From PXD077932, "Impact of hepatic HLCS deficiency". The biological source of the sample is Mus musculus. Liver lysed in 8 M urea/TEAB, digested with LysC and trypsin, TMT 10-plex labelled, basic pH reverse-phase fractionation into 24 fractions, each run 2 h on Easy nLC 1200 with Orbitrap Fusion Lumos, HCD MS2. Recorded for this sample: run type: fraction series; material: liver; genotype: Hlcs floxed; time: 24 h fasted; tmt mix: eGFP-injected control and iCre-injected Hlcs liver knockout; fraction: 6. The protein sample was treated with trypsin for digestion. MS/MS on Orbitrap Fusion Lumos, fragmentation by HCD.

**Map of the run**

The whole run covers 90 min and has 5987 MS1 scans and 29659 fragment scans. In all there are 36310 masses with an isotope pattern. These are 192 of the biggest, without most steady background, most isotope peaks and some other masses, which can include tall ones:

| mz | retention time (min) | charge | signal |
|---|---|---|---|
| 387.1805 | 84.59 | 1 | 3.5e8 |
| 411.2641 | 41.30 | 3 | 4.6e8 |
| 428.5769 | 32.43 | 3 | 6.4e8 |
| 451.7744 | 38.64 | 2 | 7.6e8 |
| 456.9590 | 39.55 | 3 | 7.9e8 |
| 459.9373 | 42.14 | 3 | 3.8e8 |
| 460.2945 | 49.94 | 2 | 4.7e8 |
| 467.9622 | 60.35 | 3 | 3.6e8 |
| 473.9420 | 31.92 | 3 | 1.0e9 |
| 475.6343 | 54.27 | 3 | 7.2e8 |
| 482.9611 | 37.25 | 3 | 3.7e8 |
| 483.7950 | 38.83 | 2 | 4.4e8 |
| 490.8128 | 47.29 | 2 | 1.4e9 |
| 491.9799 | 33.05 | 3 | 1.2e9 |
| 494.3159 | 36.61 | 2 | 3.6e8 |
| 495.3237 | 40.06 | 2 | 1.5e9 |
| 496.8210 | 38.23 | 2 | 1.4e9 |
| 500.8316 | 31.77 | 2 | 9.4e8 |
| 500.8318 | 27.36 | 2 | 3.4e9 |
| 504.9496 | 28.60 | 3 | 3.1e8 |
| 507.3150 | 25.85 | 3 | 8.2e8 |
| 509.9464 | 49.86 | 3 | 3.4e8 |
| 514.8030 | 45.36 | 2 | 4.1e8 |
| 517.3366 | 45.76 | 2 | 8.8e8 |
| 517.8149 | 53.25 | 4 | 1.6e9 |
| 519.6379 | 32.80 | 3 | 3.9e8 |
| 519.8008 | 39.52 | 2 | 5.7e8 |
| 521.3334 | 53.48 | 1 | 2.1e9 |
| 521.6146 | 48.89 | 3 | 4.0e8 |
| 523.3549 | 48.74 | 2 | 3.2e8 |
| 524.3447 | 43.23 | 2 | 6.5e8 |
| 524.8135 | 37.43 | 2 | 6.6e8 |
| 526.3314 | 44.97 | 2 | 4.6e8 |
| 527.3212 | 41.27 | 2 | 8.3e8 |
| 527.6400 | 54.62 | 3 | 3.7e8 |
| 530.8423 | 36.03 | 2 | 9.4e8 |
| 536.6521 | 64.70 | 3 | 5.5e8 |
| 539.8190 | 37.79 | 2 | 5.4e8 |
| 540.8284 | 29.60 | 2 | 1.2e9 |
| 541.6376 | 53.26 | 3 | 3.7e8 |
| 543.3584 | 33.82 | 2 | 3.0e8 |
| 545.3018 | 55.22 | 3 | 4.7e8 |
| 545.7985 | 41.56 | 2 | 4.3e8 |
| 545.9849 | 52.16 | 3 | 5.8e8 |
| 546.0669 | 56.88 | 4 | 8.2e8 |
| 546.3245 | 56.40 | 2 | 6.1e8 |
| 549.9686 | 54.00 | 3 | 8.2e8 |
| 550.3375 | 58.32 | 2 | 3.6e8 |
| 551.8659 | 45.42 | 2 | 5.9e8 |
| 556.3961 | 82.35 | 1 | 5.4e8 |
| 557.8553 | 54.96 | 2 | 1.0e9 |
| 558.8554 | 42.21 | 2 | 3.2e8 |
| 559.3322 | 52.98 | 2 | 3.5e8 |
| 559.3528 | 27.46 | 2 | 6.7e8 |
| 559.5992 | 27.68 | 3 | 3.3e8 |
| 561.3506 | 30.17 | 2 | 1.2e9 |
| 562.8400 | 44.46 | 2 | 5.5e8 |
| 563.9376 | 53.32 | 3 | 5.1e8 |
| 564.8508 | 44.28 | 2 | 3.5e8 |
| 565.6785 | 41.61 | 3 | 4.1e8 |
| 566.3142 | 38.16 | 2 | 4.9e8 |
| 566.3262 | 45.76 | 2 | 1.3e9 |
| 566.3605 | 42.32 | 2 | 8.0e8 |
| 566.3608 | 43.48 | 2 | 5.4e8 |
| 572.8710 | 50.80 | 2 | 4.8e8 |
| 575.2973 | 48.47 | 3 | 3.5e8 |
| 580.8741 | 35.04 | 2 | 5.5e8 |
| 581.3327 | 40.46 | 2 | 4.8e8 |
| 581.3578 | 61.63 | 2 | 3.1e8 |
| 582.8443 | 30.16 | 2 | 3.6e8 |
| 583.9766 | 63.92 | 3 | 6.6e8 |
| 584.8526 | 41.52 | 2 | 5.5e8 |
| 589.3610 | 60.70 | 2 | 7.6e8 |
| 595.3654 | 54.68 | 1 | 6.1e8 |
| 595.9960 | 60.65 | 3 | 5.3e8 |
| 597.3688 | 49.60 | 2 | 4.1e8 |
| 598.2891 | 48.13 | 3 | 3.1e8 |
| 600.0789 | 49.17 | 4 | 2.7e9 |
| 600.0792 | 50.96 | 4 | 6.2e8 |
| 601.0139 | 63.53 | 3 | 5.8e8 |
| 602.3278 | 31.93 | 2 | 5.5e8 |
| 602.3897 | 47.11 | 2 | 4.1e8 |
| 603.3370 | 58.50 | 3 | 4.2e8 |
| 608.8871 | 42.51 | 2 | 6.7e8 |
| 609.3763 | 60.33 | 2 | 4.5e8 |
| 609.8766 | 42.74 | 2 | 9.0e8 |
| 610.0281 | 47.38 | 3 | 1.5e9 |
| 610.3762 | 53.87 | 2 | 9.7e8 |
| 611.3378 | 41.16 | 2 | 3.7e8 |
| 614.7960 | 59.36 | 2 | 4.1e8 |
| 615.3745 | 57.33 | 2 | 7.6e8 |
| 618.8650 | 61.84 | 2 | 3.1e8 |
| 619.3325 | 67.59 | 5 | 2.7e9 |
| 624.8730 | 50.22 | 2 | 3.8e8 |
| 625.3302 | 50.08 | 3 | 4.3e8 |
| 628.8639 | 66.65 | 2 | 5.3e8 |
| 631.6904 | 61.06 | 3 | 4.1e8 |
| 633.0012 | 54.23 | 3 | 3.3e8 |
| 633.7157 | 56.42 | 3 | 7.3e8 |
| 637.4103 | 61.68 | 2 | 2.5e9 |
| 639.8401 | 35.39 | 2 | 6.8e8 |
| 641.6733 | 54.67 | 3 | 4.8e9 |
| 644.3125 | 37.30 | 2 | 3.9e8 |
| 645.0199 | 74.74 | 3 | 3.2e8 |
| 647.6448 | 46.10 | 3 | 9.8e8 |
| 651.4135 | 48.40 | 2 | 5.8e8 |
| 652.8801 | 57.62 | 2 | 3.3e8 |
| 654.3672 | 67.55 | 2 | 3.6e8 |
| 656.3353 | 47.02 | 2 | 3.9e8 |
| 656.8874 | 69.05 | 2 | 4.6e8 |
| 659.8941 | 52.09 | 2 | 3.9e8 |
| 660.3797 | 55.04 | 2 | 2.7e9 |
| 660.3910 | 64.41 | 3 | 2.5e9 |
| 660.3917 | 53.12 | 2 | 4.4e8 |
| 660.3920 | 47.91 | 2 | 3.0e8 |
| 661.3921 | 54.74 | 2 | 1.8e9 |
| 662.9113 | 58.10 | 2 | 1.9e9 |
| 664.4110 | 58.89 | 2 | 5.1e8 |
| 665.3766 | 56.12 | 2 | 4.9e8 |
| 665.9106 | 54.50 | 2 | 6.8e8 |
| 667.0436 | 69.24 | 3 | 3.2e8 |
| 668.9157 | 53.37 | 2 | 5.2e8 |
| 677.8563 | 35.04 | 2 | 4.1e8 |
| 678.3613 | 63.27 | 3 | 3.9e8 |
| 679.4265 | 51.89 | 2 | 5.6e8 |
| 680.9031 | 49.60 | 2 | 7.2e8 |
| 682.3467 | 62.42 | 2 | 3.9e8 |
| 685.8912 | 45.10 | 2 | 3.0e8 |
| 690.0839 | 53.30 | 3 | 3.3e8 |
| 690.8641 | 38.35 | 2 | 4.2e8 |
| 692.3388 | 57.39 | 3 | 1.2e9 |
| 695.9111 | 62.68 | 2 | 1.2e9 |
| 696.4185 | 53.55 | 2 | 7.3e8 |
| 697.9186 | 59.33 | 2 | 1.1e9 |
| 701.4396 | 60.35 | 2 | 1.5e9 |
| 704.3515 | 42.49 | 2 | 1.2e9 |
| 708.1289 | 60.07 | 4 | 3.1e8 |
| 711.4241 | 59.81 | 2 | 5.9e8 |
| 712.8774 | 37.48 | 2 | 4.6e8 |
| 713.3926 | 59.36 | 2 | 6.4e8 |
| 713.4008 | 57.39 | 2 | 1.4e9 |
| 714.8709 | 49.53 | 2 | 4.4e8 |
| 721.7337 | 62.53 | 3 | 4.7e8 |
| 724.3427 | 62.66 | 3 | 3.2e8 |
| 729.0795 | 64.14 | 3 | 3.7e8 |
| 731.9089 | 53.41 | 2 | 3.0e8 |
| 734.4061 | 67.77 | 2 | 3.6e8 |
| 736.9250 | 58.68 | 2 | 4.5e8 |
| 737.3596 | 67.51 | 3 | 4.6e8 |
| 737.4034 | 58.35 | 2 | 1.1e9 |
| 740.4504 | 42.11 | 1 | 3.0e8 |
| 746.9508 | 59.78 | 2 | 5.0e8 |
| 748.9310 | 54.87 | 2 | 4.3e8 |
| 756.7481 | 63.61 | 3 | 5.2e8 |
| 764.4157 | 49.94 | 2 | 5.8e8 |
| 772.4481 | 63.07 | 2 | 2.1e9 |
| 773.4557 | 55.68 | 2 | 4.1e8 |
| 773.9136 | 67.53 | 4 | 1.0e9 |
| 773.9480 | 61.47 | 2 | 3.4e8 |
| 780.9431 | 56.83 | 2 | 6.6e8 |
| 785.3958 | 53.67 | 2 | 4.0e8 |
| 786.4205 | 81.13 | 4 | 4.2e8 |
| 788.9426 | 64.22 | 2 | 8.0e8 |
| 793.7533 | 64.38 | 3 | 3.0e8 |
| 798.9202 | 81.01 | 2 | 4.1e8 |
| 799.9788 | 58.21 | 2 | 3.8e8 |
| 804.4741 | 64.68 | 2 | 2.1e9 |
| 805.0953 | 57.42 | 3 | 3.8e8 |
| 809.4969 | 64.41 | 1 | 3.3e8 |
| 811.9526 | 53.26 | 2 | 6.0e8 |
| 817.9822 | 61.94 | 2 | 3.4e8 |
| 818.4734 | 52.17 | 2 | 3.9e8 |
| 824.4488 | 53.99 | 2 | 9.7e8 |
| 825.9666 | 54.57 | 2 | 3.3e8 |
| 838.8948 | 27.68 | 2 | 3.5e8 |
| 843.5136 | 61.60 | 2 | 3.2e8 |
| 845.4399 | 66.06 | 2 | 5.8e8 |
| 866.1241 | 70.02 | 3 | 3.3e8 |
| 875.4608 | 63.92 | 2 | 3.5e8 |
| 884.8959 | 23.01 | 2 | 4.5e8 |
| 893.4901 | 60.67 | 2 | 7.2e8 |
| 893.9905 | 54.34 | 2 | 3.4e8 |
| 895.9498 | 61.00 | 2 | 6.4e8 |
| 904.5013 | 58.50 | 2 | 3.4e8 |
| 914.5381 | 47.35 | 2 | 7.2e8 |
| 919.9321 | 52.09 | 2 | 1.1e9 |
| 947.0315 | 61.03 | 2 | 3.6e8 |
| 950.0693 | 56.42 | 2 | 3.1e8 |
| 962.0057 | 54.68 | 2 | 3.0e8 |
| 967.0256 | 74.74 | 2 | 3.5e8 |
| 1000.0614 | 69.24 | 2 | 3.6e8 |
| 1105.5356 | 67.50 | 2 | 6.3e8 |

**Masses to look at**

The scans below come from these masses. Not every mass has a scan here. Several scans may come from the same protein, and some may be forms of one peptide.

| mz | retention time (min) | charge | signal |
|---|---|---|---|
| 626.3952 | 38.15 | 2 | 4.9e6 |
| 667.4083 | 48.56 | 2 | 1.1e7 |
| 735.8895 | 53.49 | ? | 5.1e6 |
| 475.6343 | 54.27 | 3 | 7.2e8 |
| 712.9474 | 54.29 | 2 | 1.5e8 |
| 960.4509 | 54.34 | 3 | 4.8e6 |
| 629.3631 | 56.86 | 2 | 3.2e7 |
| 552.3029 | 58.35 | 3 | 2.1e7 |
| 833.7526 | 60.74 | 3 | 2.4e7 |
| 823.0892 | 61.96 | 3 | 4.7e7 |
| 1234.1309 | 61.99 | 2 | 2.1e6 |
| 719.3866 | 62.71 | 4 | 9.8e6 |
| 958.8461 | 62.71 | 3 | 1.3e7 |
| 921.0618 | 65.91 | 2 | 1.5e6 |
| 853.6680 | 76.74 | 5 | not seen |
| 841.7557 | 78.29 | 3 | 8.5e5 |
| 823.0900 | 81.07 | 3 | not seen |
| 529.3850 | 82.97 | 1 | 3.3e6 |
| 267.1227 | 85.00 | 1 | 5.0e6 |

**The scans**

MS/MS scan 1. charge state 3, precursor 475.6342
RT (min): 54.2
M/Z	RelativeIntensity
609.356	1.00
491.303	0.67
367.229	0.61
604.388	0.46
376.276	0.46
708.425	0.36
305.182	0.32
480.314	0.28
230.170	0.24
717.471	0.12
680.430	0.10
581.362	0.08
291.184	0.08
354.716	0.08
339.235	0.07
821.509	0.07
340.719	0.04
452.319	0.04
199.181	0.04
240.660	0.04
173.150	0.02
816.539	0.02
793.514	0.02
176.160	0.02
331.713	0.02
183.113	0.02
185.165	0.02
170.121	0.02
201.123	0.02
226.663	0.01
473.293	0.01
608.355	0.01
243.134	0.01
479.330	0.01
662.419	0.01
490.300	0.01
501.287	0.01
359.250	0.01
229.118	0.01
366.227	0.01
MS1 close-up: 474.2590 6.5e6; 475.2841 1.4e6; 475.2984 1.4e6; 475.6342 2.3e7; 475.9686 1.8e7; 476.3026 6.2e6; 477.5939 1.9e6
Fragment annotation: internal-EV-CO (201.123) | internal-EV (229.118) | tag ion (230.170) | b2^2+ (240.660) | internal-IE (243.134) | b3^2+ (305.182) | a1 (339.235) | b4^2+ (354.716) | y1-NH3 (359.250) | b1 (367.229) | y1 (376.276) | a2 (452.319) | y6^2+ (473.293) | b2 (480.314) | y2 (491.303) | a3 (581.362) | y3 (604.388) | b3 (609.356) | a4 (680.430) | b4 (708.425) | y4 (717.471) | a5 (793.514) | y5 (816.539) | b5 (821.509)
Interpretation: [TMT6plex]-HIEVLIDK[TMT6plex]
Probability correct: 99%
Source protein: Sterol carrier protein 2 (Scp2, P32020)

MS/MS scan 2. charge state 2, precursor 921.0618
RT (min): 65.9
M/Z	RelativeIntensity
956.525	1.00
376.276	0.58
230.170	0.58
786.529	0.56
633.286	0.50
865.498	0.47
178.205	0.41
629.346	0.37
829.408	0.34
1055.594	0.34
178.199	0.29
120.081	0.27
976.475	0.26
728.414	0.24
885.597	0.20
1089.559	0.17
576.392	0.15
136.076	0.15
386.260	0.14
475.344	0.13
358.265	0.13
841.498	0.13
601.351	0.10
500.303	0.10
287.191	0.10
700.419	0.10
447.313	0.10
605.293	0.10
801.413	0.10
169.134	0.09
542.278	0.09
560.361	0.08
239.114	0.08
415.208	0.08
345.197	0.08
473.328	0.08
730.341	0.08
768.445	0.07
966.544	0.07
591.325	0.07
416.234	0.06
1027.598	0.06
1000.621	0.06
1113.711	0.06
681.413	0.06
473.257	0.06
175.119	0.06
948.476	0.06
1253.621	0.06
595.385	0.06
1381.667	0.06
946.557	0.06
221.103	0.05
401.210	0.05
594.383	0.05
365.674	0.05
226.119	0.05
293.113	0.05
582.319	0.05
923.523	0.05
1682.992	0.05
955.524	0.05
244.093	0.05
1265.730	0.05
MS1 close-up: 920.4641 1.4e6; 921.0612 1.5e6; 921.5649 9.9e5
Fragment annotation: tag ion (230.170) | internal-NE (244.093) | b1 (287.191) | a2 (358.265) | y1 (376.276) | b2 (386.260) | y2 (475.344) | b3 (500.303) | y3 (576.392) | a4 (601.351) | b4 (629.346) | a5 (700.419) | b5 (728.414) | y5 (786.529) | b6 (841.498) | y6 (885.597) | b7 (956.525) | y7 (1000.621) | a8 (1027.598) | b8 (1055.594) | y8 (1113.711) | b10 (1265.730)
Interpretation: [TMT6plex]-GVNEVLDVPLTVK[TMT6plex]
Probability correct: 99%
Source protein: tRNA-dihydrouridine(47) synthase [NAD(P)(+)] (Dus3l, A0A0R4IZY9)
Likely co-fragmented peptide: [TMT6plex]-DAGC[Carbamidomethyl]PVFLYEFQHTPSSFAK[TMT6plex] (3+, m/z 920.47): b2 (416.234) | y2 (447.313) | b3 (473.257) | y3 (594.383) | b4 (633.286) | y4 (681.413) | b5 (730.341) | y5 (768.445) | b6 (829.408) | y6 (865.498) | y7 (966.544) | b7 (976.475) | b8 (1089.559) | b10 (1381.667)

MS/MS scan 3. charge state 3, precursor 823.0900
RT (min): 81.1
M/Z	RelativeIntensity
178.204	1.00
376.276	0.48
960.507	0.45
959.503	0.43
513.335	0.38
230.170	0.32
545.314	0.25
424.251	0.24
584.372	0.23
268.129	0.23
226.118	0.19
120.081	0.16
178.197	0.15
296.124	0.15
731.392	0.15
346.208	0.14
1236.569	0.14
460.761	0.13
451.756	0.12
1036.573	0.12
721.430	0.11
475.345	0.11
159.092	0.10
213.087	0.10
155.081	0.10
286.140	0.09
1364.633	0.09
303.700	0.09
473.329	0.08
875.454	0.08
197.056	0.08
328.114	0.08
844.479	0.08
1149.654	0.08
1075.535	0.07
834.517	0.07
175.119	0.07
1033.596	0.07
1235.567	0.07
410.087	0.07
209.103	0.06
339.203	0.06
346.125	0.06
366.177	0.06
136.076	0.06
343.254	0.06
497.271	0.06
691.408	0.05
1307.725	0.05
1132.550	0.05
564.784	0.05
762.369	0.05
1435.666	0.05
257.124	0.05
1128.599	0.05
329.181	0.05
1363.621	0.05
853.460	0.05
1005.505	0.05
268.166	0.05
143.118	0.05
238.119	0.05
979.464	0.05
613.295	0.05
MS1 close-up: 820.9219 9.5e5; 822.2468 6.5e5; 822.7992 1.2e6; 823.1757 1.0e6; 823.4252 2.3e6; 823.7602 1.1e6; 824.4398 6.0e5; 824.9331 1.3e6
Fragment annotation: Imm-W (159.092) | y1 (175.119) | tag ion (230.170) | b5^2+ (346.208) | b2 (424.251) | b8-H2O^2+ (451.756) | b8^2+ (460.761) | b5 (691.408) | y5 (762.369) | y6 (875.454) | b9 (1033.596) | y8 (1075.535) | y9 (1235.567) | y10 (1363.621)
Interpretation: [TMT6plex]-GHPLGATGLAQC[Carbamidomethyl]AELC[Carbamidomethyl]WQLR
Probability correct: 99%
Source protein: Sterol carrier protein 2 (Scp2, P32020)

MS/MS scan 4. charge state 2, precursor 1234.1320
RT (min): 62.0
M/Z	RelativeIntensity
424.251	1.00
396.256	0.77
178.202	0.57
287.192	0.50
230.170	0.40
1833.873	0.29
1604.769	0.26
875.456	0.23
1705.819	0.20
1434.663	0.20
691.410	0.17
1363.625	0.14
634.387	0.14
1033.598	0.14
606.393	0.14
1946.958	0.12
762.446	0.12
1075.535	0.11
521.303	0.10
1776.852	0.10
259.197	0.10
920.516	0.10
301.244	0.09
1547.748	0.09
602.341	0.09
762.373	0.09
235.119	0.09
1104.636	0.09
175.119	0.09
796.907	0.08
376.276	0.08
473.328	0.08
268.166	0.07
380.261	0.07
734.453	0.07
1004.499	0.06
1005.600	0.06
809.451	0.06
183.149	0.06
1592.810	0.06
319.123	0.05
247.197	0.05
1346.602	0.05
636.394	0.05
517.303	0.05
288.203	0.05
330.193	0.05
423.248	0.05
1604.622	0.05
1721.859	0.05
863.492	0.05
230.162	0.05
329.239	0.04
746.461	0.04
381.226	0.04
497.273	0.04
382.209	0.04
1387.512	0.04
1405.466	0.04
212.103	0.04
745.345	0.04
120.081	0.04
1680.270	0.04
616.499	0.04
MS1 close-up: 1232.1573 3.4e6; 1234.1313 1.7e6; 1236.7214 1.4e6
The same neutral mass as scan 3, at another charge, but 19 min earlier. The peaks in common include that scan's b2, b5, b9, y1, y5, y6, y8 and y10.
Fragment annotation: y1 (175.119) | tag ion (230.170) | internal-HP (235.119) | a1 (259.197) | internal-PLG (268.166) | b1 (287.192) | y2 (288.203) | a2 (396.256) | b2 (424.251) | internal-PLGATG (497.273) | b3 (521.303) | y4 (602.341) | a4 (606.393) | b4 (634.387) | b5 (691.410) | a6 (734.453) | y5-NH3 (745.345) | y5 (762.373) | b6 (762.446) | b14^2+ (796.907) | b7 (863.492) | y6 (875.456) | b8 (920.516) | y7 (1004.499) | a9 (1005.600) | b9 (1033.598) | y8 (1075.535) | b10 (1104.636) | y10-NH3 (1346.602) | y10 (1363.625) | y11 (1434.663) | y12 (1547.748) | b14 (1592.810) | y13 (1604.769) | y14 (1705.819) | y15 (1776.852) | y16 (1833.873) | y17 (1946.958)
Interpretation: [TMT6plex]-GHPLGATGLAQC[Carbamidomethyl]AELC[Carbamidomethyl]WQLR
Probability correct: 99%
Source protein: Sterol carrier protein 2 (Scp2, P32020)

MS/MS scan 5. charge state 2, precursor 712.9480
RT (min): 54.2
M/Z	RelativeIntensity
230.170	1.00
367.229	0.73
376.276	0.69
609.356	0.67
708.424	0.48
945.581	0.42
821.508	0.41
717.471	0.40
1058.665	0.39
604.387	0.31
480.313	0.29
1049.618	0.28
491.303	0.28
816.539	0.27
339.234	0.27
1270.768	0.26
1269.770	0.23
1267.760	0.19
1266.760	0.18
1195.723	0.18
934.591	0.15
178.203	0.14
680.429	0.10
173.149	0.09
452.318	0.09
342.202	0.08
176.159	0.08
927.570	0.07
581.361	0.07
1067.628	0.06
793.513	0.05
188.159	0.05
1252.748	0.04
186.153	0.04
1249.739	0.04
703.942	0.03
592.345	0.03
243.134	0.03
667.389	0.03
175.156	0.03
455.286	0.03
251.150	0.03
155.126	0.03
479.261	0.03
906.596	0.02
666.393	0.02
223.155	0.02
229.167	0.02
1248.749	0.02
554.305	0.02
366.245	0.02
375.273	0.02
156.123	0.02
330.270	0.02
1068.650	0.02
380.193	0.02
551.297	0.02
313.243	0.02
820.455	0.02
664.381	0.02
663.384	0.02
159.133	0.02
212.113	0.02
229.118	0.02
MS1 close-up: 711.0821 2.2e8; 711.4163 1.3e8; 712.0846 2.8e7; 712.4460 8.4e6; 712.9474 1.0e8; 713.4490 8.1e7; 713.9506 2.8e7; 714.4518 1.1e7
Same neutral mass as scan 1, in a different charge state and at about the same time. Recurring here: that scan's b3, b4, b5, y1, y2, y3, y4 and y5.
Fragment annotation: internal-EV (229.118) | tag ion (230.170) | internal-IE (243.134) | a1 (339.234) | internal-IEV (342.202) | b1 (367.229) | y1 (376.276) | a2 (452.318) | internal-IEVL (455.286) | b2 (480.313) | y2 (491.303) | a3 (581.361) | y3 (604.387) | b3 (609.356) | a4 (680.429) | p-H2O^2+ (703.942) | b4 (708.424) | y4 (717.471) | a5 (793.513) | y5 (816.539) | b5 (821.508) | a6 (906.596) | y6-H2O (927.570) | b6 (934.591) | y6 (945.581) | b7 (1049.618) | y7 (1058.665)
Interpretation: [TMT6plex]-HIEVLIDK[TMT6plex]
Probability correct: 99%
Source protein: Sterol carrier protein 2 (Scp2, P32020)

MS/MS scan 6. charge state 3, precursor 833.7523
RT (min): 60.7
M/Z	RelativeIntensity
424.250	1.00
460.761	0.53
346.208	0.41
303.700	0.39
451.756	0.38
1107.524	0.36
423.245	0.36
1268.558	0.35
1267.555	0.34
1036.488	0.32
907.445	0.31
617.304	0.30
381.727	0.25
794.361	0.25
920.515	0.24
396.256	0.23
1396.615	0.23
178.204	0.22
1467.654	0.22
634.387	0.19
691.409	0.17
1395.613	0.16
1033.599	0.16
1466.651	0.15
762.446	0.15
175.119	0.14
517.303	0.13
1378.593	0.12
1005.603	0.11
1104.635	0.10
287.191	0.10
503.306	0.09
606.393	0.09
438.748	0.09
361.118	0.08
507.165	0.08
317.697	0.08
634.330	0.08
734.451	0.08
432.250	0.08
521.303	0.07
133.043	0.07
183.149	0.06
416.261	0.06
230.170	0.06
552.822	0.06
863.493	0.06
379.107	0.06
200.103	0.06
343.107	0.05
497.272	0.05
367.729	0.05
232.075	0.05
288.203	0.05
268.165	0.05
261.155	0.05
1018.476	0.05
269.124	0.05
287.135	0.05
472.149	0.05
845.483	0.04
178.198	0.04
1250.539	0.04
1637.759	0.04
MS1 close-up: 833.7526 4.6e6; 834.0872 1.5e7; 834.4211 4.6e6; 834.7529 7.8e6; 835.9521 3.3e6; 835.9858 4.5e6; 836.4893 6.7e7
Against scan 4, the neutral mass is about 31.99 Da heavier. Recurring here: that scan's b5, b6, b7, b8, b9, b10, y1 and y2. Shifted by that mass: that scan's y4 to 634.330, y5 to 794.361, y6 to 907.445, y7 to 1036.488, y8 to 1107.524.
Fragment annotation: Imm-C(cam) (133.043) | y1 (175.119) | internal-AQ (200.103) | tag ion (230.170) | internal-C[Carbamidomethyl]A (232.075) | b3^2+ (261.155) | internal-PLG (268.165) | internal-GATG (287.135) | b1 (287.191) | y2 (288.203) | b4^2+ (317.697) | internal-C[Carbamidomethyl]AE-H2O (343.107) | b5^2+ (346.208) | internal-C[Carbamidomethyl]AE (361.118) | internal-C[Carbamidomethyl]W[Dioxidation] (379.107) | b6^2+ (381.727) | a2 (396.256) | y3 (416.261) | b7-H2O^2+ (423.245) | b2 (424.250) | b7^2+ (432.250) | b8-H2O^2+ (451.756) | b8^2+ (460.761) | internal-PLGATG (497.272) | internal-C[Carbamidomethyl]W[Dioxidation]Q (507.165) | b9^2+ (517.303) | b3 (521.303) | b10^2+ (552.822) | a4 (606.393) | y4-NH3 (617.304) | y4 (634.330) | b4 (634.387) | b5 (691.409) | a6 (734.451) | b6 (762.446) | y5 (794.361) | b7-H2O (845.483) | b7 (863.493) | y6 (907.445) | b8 (920.515) | a9 (1005.603) | y7-H2O (1018.476) | b9 (1033.599) | y7 (1036.488) | b10 (1104.635) | y8 (1107.524) | y9-NH3 (1250.539) | y9 (1267.555) | y9 iso1 (1268.558) | y10-NH3 (1378.593) | y10 (1395.613) | y10 iso1 (1396.615) | y11 (1466.651) | y11 iso1 (1467.654)
Interpretation: [TMT6plex]-GHPLGATGLAQC[Carbamidomethyl]AELC[Carbamidomethyl]W[Dioxidation]QLR
Probability correct: 90%
Source protein: Sterol carrier protein 2 (Scp2, P32020)

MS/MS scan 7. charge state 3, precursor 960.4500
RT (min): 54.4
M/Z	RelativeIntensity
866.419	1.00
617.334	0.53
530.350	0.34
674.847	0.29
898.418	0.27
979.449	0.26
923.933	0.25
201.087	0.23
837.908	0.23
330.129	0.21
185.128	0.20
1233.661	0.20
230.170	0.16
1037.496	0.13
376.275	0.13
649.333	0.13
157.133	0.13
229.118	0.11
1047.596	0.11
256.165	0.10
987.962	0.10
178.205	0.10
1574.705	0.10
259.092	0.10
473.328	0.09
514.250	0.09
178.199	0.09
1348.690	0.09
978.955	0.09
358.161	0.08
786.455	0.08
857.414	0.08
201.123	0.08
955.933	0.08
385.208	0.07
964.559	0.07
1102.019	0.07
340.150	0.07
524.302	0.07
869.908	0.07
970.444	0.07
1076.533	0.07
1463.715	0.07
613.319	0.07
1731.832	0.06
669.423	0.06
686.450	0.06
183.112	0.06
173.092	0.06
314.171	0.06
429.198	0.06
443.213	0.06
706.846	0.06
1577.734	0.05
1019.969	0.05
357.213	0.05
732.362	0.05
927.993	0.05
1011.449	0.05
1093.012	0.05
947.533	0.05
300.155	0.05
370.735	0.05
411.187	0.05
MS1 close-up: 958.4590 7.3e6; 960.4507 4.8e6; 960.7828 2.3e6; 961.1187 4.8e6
Fragment annotation: a2 (157.133) | b2 (185.128) | tag ion (230.170) | b3 (256.165) | internal-LAE (314.171) | internal-AEE (330.129) | internal-EEV-H2O (340.150) | a4 (357.213) | internal-EEV (358.161) | y1 (376.275) | b4 (385.208) | internal-AEEV (429.198) | internal-LAEE (443.213) | b5 (514.250) | y3 (530.350) | b6 (613.319) | y9-CH4SO^2+ (617.334) | y9^2+ (649.333) | y4-NH3 (669.423) | y10-CH4SO^2+ (674.847) | y4 (686.450) | y10^2+ (706.846) | y13-CH4SO^2+ (837.908) | y14-CH4SO^2+ (866.419) | y13^2+ (869.908) | y14^2+ (898.418) | y15-CH4SO^2+ (923.933) | y6-NH3 (947.533) | y15^2+ (955.933) | y6 (964.559) | y16-CH4SO^2+ (987.962) | y16-NH3^2+ (1011.449) | y16^2+ (1019.969) | y7-CH4SO (1047.596) | y9-CH4SO (1233.661) | y10-CH4SO (1348.690) | y11-CH4SO (1463.715) | y14-CH4SO (1731.832)
Interpretation: ALAEEVEVQDGPNDDGEM[Oxidation]FMRPGK[TMT6plex]
Probability correct: 98%
Source protein: Cytochrome c1, heme protein, mitochondrial (Cyc1, Q9D0M3)

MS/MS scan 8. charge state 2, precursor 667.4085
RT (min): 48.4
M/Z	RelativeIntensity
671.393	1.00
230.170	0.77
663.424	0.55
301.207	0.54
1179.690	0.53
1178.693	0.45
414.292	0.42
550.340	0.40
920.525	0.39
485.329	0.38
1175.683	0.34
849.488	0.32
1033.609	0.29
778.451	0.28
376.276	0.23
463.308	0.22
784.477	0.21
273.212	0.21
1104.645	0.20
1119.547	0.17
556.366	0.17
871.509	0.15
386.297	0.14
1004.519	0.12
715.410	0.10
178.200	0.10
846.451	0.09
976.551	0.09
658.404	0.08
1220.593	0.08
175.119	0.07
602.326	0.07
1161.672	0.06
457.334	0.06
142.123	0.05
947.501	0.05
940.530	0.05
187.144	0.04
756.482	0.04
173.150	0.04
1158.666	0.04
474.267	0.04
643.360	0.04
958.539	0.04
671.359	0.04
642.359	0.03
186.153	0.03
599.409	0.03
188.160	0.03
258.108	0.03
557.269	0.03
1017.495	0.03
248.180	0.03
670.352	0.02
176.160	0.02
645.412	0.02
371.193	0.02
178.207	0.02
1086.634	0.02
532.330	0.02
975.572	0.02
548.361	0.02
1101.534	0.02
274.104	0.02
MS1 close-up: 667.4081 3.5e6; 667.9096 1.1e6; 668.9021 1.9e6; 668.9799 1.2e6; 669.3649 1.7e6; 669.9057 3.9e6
Fragment annotation: tag ion (230.170) | internal-EQ (258.108) | a1 (273.212) | b1 (301.207) | internal-LEQ (371.193) | y1 (376.276) | a2 (386.297) | b2 (414.292) | y2 (463.308) | y4-H2O (645.412) | p-H2O^2+ (658.404) | y4 (663.424) | b4 (671.393) | b6 (871.509) | y6 (920.525) | b7-H2O (940.530) | b7 (958.539) | y7 (1033.609)
Interpretation: [TMT6plex]-ALEQVTSK[TMT6plex]
Probability correct: 40%
Source protein: La ribonucleoprotein 4 (Larp4, E9Q066), if the peptide is right

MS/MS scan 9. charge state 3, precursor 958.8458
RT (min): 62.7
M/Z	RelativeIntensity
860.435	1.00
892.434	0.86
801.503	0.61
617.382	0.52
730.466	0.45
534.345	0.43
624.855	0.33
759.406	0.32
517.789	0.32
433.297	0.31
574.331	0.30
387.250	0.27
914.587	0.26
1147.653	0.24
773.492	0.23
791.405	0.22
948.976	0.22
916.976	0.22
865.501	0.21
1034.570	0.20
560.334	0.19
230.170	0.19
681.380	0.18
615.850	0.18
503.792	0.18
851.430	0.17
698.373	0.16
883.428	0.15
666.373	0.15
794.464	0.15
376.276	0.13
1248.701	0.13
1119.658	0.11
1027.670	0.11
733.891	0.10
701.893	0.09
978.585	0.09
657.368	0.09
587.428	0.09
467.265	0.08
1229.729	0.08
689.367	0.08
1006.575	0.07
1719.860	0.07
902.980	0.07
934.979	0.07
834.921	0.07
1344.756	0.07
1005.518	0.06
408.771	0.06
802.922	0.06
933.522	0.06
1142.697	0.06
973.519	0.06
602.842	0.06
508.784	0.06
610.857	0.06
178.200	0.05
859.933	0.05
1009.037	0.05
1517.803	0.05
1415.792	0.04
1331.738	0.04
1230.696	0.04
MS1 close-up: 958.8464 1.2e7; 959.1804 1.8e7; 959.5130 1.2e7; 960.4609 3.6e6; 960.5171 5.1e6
Fragment annotation: tag ion (230.170) | y1 (376.276) | b3^2+ (387.250) | y2 (433.297) | b4^2+ (467.265) | b5-H2O^2+ (508.784) | b5^2+ (517.789) | y3 (534.345) | b6^2+ (574.331) | b1 (587.428) | b7-H2O^2+ (615.850) | y4-CH4SO (617.382) | b7^2+ (624.855) | y4 (681.380) | b8-H2O^2+ (689.367) | b8^2+ (698.373) | y5-CH4SO (730.466) | b9^2+ (733.891) | b3 (773.492) | b10^2+ (791.405) | y5 (794.464) | y6-CH4SO (801.503) | b11^2+ (834.921) | y6 (865.501) | b12-H2O^2+ (883.428) | b12^2+ (892.434) | y7-CH4SO (914.587) | b4 (933.522) | b13^2+ (948.976) | y7 (978.585) | b14^2+ (1005.518) | a5 (1006.575) | y8-CH4SO (1027.670) | b5 (1034.570) | a6 (1119.658) | y9-CH4SO (1142.697) | b6 (1147.653) | y10-CH4SO (1229.729) | b7-H2O (1230.696) | b7 (1248.701) | b8-CH4SO (1331.738) | y11-CH4SO (1344.756) | y12-CH4SO (1415.792) | b10-CH4SO (1517.803) | b12-CH4SO (1719.860)
Interpretation: [TMT6plex]-K[TMT6plex]ADC[Carbamidomethyl]TITM[Oxidation]ADSDLLALM[Oxidation]TGK[TMT6plex]
Probability correct: 99%
Source protein: Sterol carrier protein 2 (Scp2, P32020)

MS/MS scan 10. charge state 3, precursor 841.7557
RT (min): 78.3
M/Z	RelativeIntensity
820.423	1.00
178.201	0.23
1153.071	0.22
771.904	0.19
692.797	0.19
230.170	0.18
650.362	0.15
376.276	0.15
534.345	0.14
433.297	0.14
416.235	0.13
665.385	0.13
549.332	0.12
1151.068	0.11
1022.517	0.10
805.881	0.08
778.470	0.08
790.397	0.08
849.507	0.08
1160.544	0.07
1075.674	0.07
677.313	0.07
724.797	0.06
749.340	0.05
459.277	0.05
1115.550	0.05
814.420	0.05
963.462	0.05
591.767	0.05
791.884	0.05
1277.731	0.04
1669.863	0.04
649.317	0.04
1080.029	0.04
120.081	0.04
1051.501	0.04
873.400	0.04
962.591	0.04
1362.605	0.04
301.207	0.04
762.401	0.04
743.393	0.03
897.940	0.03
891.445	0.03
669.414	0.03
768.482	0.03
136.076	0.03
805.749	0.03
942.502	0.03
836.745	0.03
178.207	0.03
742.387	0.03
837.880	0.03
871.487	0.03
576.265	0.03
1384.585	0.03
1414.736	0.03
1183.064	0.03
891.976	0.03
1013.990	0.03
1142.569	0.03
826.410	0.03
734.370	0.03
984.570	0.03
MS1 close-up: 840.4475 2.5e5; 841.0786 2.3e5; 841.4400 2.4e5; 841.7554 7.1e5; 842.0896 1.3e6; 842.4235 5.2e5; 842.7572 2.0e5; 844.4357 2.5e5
Against scan 9, the neutral mass is about 351.27 Da lighter. Recurring here: that scan's y1, y2 and y3.
Fragment annotation: tag ion (230.170) | b1 (301.207) | y1 (376.276) | b2 (416.235) | y2 (433.297) | y3 (534.345) | b3 (576.265) | a4 (649.317) | y10^2+ (650.362) | y4 (665.385) | b4 (677.313) | y12^2+ (743.393) | a5 (762.401) | y5 (778.470) | b5 (790.397) | p-CH4SO^3+ (820.423) | y6 (849.507) | b6 (891.445) | y7 (962.591) | y8 (1075.674) | b9-CH4SO (1160.544) | b11-CH4SO (1384.585) | y11 (1414.736) | y14-CH4SO (1669.863)
Interpretation: [TMT6plex]-ADC[Carbamidomethyl]TITM[Oxidation]ADSDLLALMTGK[TMT6plex] with a sodium ion in place of a proton (+21.982 Da) (unlocalised)
Probability correct: 90%
Source protein: Sterol carrier protein 2 (Scp2, P32020)

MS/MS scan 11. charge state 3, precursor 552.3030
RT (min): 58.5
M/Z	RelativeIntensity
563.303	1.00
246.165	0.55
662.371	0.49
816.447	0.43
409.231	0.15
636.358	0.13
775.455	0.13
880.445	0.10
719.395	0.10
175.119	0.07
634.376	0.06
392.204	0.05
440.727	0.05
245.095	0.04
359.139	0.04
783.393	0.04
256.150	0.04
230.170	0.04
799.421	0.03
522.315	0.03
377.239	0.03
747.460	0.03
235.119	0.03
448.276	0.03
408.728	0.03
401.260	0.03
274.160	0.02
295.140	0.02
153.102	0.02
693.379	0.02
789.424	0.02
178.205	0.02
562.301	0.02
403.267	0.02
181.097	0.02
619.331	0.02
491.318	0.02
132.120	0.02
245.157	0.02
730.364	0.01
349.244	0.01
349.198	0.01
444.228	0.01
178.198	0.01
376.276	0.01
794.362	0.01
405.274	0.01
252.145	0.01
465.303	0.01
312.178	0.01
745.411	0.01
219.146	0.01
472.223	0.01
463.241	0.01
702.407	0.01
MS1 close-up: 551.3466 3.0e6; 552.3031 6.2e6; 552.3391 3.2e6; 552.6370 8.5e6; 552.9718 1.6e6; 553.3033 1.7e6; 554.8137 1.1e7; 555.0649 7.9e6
Fragment annotation: y1 (175.119) | tag ion (230.170) | internal-PH (235.119) | internal-PM[Oxidation] (245.095) | y2 (312.178) | a1 (349.244) | internal-PM[Oxidation]N (359.139) | b1 (377.239) | y6^2+ (392.204) | y7-CH4SO^2+ (408.728) | y3 (409.231) | y7^2+ (440.727) | b2 (448.276) | internal-IPM[Oxidation]N (472.223) | y4 (522.315) | b3 (563.303) | y5-NH3 (619.331) | a4 (634.376) | y5 (636.358) | b4 (662.371) | y6-CH4SO (719.395) | a5 (747.460) | b5 (775.455) | y6 (783.393) | y7-CH4SO (816.447) | y7 (880.445)
Interpretation: [TMT6plex]-FADVIPM[Oxidation]NLPHR
Probability correct: 99%
Source protein: Cytochrome P450 2F2 (Cyp2f2, P33267)

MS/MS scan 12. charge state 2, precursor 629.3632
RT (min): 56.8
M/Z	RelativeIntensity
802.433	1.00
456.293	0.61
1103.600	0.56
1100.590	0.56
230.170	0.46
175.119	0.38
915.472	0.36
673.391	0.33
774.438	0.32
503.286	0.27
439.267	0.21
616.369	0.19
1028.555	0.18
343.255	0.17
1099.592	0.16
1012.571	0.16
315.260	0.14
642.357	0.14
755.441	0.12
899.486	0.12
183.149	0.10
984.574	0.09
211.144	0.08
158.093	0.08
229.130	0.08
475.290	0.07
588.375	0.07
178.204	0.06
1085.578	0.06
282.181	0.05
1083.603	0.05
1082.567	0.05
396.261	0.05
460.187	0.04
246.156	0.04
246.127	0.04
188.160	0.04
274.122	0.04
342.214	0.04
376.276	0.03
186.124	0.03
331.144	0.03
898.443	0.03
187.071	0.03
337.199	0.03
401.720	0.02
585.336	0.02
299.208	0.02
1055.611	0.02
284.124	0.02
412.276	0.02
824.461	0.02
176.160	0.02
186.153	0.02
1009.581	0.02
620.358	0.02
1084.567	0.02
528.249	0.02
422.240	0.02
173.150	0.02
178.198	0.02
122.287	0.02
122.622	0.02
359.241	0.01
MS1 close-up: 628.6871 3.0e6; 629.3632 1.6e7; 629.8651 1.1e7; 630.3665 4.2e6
Fragment annotation: y1-NH3 (158.093) | y1 (175.119) | internal-PL-CO (183.149) | internal-GE (187.071) | internal-PL (211.144) | y2-NH3 (229.130) | tag ion (230.170) | internal-C[Carbamidomethyl]L-CO (246.127) | y2 (246.156) | internal-C[Carbamidomethyl]L (274.122) | internal-PLA (282.181) | internal-GEP (284.124) | a1 (315.260) | internal-C[Carbamidomethyl]LG (331.144) | y3-NH3 (342.214) | b1 (343.255) | y3 (359.241) | y4-NH3 (439.267) | y4 (456.293) | internal-C[Carbamidomethyl]LGE (460.187) | a2 (475.290) | b2 (503.286) | y5 (585.336) | a3 (588.375) | b3 (616.369) | p-H2O^2+ (620.358) | y6 (642.357) | b4 (673.391) | y7 (755.441) | a5 (774.438) | b5 (802.433) | y8-NH3 (898.443) | b6 (899.486) | y8 (915.472) | a7 (984.574) | b7 (1012.571) | a8 (1055.611) | b8 (1083.603)
Interpretation: [TMT6plex]-LC[Carbamidomethyl]LGEPLAR
Probability correct: 99%
Source protein: Cytochrome P450 2F2 (Cyp2f2, P33267)

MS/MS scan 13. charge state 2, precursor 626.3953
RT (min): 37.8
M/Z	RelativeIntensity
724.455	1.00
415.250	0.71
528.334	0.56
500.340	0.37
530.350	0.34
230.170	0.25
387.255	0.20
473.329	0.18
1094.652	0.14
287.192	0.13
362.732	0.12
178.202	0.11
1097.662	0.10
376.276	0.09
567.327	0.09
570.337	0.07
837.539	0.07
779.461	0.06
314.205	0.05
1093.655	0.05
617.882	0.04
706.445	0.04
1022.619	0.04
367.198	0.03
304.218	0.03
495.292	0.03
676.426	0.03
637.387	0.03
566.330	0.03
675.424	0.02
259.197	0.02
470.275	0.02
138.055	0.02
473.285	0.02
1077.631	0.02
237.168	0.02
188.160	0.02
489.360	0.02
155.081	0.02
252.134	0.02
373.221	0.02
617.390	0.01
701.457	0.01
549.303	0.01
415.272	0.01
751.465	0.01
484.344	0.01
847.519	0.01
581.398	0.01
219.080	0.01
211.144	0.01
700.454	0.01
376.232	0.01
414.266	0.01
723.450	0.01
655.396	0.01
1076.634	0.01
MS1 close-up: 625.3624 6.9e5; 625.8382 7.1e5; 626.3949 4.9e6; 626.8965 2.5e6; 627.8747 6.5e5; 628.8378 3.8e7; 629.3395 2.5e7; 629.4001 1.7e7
Fragment annotation: internal-PG (155.081) | internal-LP (211.144) | tag ion (230.170) | internal-PPG (252.134) | a1 (259.197) | b1 (287.192) | y4^2+ (314.205) | y5^2+ (362.732) | y1 (376.276) | a2 (387.255) | b2 (415.250) | y2 (473.329) | a3 (500.340) | b3 (528.334) | y3 (530.350) | p-H2O^2+ (617.390) | p-NH3^2+ (617.882) | y5 (724.455) | a6 (751.465) | b6 (779.461) | y6 (837.539)
Interpretation: [TMT6plex]-GQLPPGPK[TMT6plex]
Probability correct: 99%
Source protein: Cytochrome P450 2F2 (Cyp2f2, P33267)

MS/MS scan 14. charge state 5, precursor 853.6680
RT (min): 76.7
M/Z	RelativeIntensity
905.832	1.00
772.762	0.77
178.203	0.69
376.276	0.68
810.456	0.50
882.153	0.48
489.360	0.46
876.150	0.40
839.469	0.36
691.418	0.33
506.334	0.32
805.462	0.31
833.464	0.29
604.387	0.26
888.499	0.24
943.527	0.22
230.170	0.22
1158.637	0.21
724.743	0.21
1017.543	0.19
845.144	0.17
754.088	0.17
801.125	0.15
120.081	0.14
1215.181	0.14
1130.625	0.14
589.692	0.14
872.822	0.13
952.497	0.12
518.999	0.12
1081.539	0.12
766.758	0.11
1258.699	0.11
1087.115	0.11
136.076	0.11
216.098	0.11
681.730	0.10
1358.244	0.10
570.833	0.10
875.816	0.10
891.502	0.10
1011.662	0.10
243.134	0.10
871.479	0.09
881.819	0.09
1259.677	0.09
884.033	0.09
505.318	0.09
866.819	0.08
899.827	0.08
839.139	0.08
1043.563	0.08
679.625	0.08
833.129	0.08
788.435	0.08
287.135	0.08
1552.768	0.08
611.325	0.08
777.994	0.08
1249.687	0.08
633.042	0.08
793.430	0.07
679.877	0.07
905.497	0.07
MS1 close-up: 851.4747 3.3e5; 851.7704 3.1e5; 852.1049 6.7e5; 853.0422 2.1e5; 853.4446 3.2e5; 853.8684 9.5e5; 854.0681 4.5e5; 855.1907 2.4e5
Fragment annotation: Imm-F (120.081) | internal-SQ (216.098) | tag ion (230.170) | internal-LE (243.134) | internal-SQA (287.135) | y1 (376.276) | y2 (489.360) | b5^2+ (506.334) | b8^3+ (518.999) | b10^3+ (589.692) | y3 (604.387) | b12^3+ (681.730) | y4 (691.418) | b13^3+ (724.743) | b15^3+ (772.762) | b8^2+ (777.994) | y5-NH3 (788.435) | y5 (805.462) | b16^3+ (810.456) | b17^3+ (839.469) | b18^3+ (882.153) | b10^2+ (884.033) | y6-CH4SO (888.499) | b19^3+ (905.832) | b20^3+ (943.527) | y6 (952.497) | b5 (1011.662) | y7-CH4SO (1017.543) | y7 (1081.539) | y8-CH4SO (1130.625) | b15^2+ (1158.637) | b16^2+ (1215.181) | b17-H2O^2+ (1249.687) | b17^2+ (1258.699) | y9-CH4SO (1259.677) | b19^2+ (1358.244)
Interpretation: [TMT6plex]-IVK[TMT6plex]PN[Deamidated]GEK[TMT6plex]PDEFESGISQALLELEM[Oxidation]NSDLK[TMT6plex]
Probability correct: 95%
Source protein: Small ribosomal subunit protein eS7 (Rps7, P62082)

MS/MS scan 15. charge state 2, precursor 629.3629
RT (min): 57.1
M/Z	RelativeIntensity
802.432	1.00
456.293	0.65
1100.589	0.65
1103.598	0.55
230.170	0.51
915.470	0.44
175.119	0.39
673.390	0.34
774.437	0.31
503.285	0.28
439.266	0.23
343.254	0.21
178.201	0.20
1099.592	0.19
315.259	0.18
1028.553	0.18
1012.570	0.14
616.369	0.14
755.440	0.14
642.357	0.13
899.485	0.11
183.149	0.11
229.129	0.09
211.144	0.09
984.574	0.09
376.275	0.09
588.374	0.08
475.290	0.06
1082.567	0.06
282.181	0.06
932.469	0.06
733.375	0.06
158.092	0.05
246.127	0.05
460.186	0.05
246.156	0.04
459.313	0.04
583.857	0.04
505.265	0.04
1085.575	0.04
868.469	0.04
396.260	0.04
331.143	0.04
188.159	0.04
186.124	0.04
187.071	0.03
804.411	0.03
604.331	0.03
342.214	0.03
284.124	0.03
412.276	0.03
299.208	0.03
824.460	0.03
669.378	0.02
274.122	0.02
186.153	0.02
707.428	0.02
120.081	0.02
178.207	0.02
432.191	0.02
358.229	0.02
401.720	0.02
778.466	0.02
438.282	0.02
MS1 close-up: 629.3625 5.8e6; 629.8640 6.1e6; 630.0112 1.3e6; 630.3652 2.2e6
The same precursor as scan 12 and at about the same time. Recurring here: scan 12's b6, b7, y1, y2, y4, y6, y7 and y8.
Fragment annotation: y1-NH3 (158.092) | y1 (175.119) | internal-PL-CO (183.149) | internal-GE (187.071) | internal-PL (211.144) | y2-NH3 (229.129) | tag ion (230.170) | internal-C[Carbamidomethyl]L-CO (246.127) | y2 (246.156) | internal-C[Carbamidomethyl]L (274.122) | internal-PLA (282.181) | internal-GEP (284.124) | a1 (315.259) | internal-C[Carbamidomethyl]LG (331.143) | y3-NH3 (342.214) | b1 (343.254) | y4-H2O (438.282) | y4-NH3 (439.266) | y4 (456.293) | internal-C[Carbamidomethyl]LGE (460.186) | a2 (475.290) | b2 (503.285) | a3 (588.374) | b3 (616.369) | y6 (642.357) | b4 (673.390) | y7 (755.440) | a5 (774.437) | b5 (802.432) | b6 (899.485) | y8 (915.470) | a7 (984.574) | b7 (1012.570)
Interpretation: [TMT6plex]-LC[Carbamidomethyl]LGEPLAR
Probability correct: 99%
Source protein: Cytochrome P450 2F2 (Cyp2f2, P33267)

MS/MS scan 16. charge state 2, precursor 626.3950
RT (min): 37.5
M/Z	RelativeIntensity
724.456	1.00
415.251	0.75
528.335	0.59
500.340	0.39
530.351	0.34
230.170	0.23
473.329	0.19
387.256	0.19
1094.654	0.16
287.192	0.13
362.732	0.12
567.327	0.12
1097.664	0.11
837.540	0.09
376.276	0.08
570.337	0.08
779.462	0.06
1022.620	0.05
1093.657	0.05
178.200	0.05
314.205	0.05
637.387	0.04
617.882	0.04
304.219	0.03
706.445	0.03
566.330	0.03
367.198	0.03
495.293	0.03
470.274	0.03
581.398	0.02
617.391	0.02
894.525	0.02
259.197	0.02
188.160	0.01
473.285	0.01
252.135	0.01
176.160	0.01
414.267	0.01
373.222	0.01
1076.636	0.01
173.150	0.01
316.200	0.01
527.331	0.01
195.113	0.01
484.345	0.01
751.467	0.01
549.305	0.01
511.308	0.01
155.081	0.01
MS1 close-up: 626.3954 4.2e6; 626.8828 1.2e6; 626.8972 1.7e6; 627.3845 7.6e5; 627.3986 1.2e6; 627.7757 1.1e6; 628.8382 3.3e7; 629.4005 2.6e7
Same precursor as scan 13 and at about the same time. Shared peaks include scan 13's b6, y1, y2, y3, y4^2+, y5, y5^2+ and y6.
Fragment annotation: internal-PG (155.081) | internal-PP (195.113) | tag ion (230.170) | internal-PPG (252.135) | a1 (259.197) | b1 (287.192) | y4^2+ (314.205) | y5^2+ (362.732) | y1 (376.276) | a2 (387.256) | b2 (415.251) | y2 (473.329) | a3 (500.340) | b3-NH3 (511.308) | b3 (528.335) | y3 (530.351) | p-H2O^2+ (617.391) | p-NH3^2+ (617.882) | y5 (724.456) | a6 (751.467) | b6 (779.462) | y6 (837.540)
Interpretation: [TMT6plex]-GQLPPGPK[TMT6plex]
Probability correct: 99%
Source protein: Cytochrome P450 2F2 (Cyp2f2, P33267)

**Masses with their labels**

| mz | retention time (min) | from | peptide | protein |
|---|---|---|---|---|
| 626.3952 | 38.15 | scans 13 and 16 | [TMT6plex]-GQLPPGPK[TMT6plex] | Cyp2f2 |
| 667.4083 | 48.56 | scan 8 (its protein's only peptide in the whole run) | [TMT6plex]-ALEQVTSK[TMT6plex] (only a guess) | Larp4, if the peptide is right (rests on one peptide) |
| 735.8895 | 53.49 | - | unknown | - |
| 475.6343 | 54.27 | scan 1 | [TMT6plex]-HIEVLIDK[TMT6plex] | Scp2 |
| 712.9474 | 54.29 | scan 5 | [TMT6plex]-HIEVLIDK[TMT6plex] | Scp2 |
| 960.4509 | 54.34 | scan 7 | ALAEEVEVQDGPNDDGEM[Oxidation]FMRPGK[TMT6plex] | Cyc1 |
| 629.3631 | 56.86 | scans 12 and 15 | [TMT6plex]-LC[Carbamidomethyl]LGEPLAR | Cyp2f2 |
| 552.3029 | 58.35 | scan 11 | [TMT6plex]-FADVIPM[Oxidation]NLPHR | Cyp2f2 |
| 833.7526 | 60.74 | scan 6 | [TMT6plex]-GHPLGATGLAQC[Carbamidomethyl]AELC[Carbamidomethyl]W[Dioxidation]QLR | Scp2 |
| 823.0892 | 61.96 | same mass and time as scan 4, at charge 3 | [TMT6plex]-GHPLGATGLAQC[Carbamidomethyl]AELC[Carbamidomethyl]WQLR | Scp2 |
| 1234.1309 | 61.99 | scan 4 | [TMT6plex]-GHPLGATGLAQC[Carbamidomethyl]AELC[Carbamidomethyl]WQLR | Scp2 |
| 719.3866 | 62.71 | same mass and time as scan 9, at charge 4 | [TMT6plex]-K[TMT6plex]ADC[Carbamidomethyl]TITM[Oxidation]ADSDLLALM[Oxidation]TGK[TMT6plex] | Scp2 |
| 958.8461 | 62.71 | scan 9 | [TMT6plex]-K[TMT6plex]ADC[Carbamidomethyl]TITM[Oxidation]ADSDLLALM[Oxidation]TGK[TMT6plex] | Scp2 |
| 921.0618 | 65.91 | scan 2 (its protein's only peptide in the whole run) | [TMT6plex]-GVNEVLDVPLTVK[TMT6plex] | Dus3l (rests on one peptide) |
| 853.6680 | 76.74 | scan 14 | [TMT6plex]-IVK[TMT6plex]PN[Deamidated]GEK[TMT6plex]PDEFESGISQALLELEM[Oxidation]NSDLK[TMT6plex] | Rps7 |
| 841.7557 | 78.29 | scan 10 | [TMT6plex]-ADC[Carbamidomethyl]TITM[Oxidation]ADSDLLALMTGK[TMT6plex] and a sodium ion in place of a proton (+21.982 Da), position not fixed by the fragments | Scp2 |
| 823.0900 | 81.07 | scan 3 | [TMT6plex]-GHPLGATGLAQC[Carbamidomethyl]AELC[Carbamidomethyl]WQLR | Scp2 |
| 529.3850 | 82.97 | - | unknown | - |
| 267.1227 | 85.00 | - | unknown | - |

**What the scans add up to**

- Scans 1, 3, 4, 5, 6, 9 and 10: 4 peptides of Sterol carrier protein 2 (Scp2, P32020). These scans cover residues 143-150, 354-373 and 492-511 of its 547 residues.
- Scans 11, 12, 13, 15 and 16: 3 peptides of Cytochrome P450 2F2 (Cyp2f2, P33267). These scans cover residues 28-35, 359-370 and 435-443 of its 491 residues.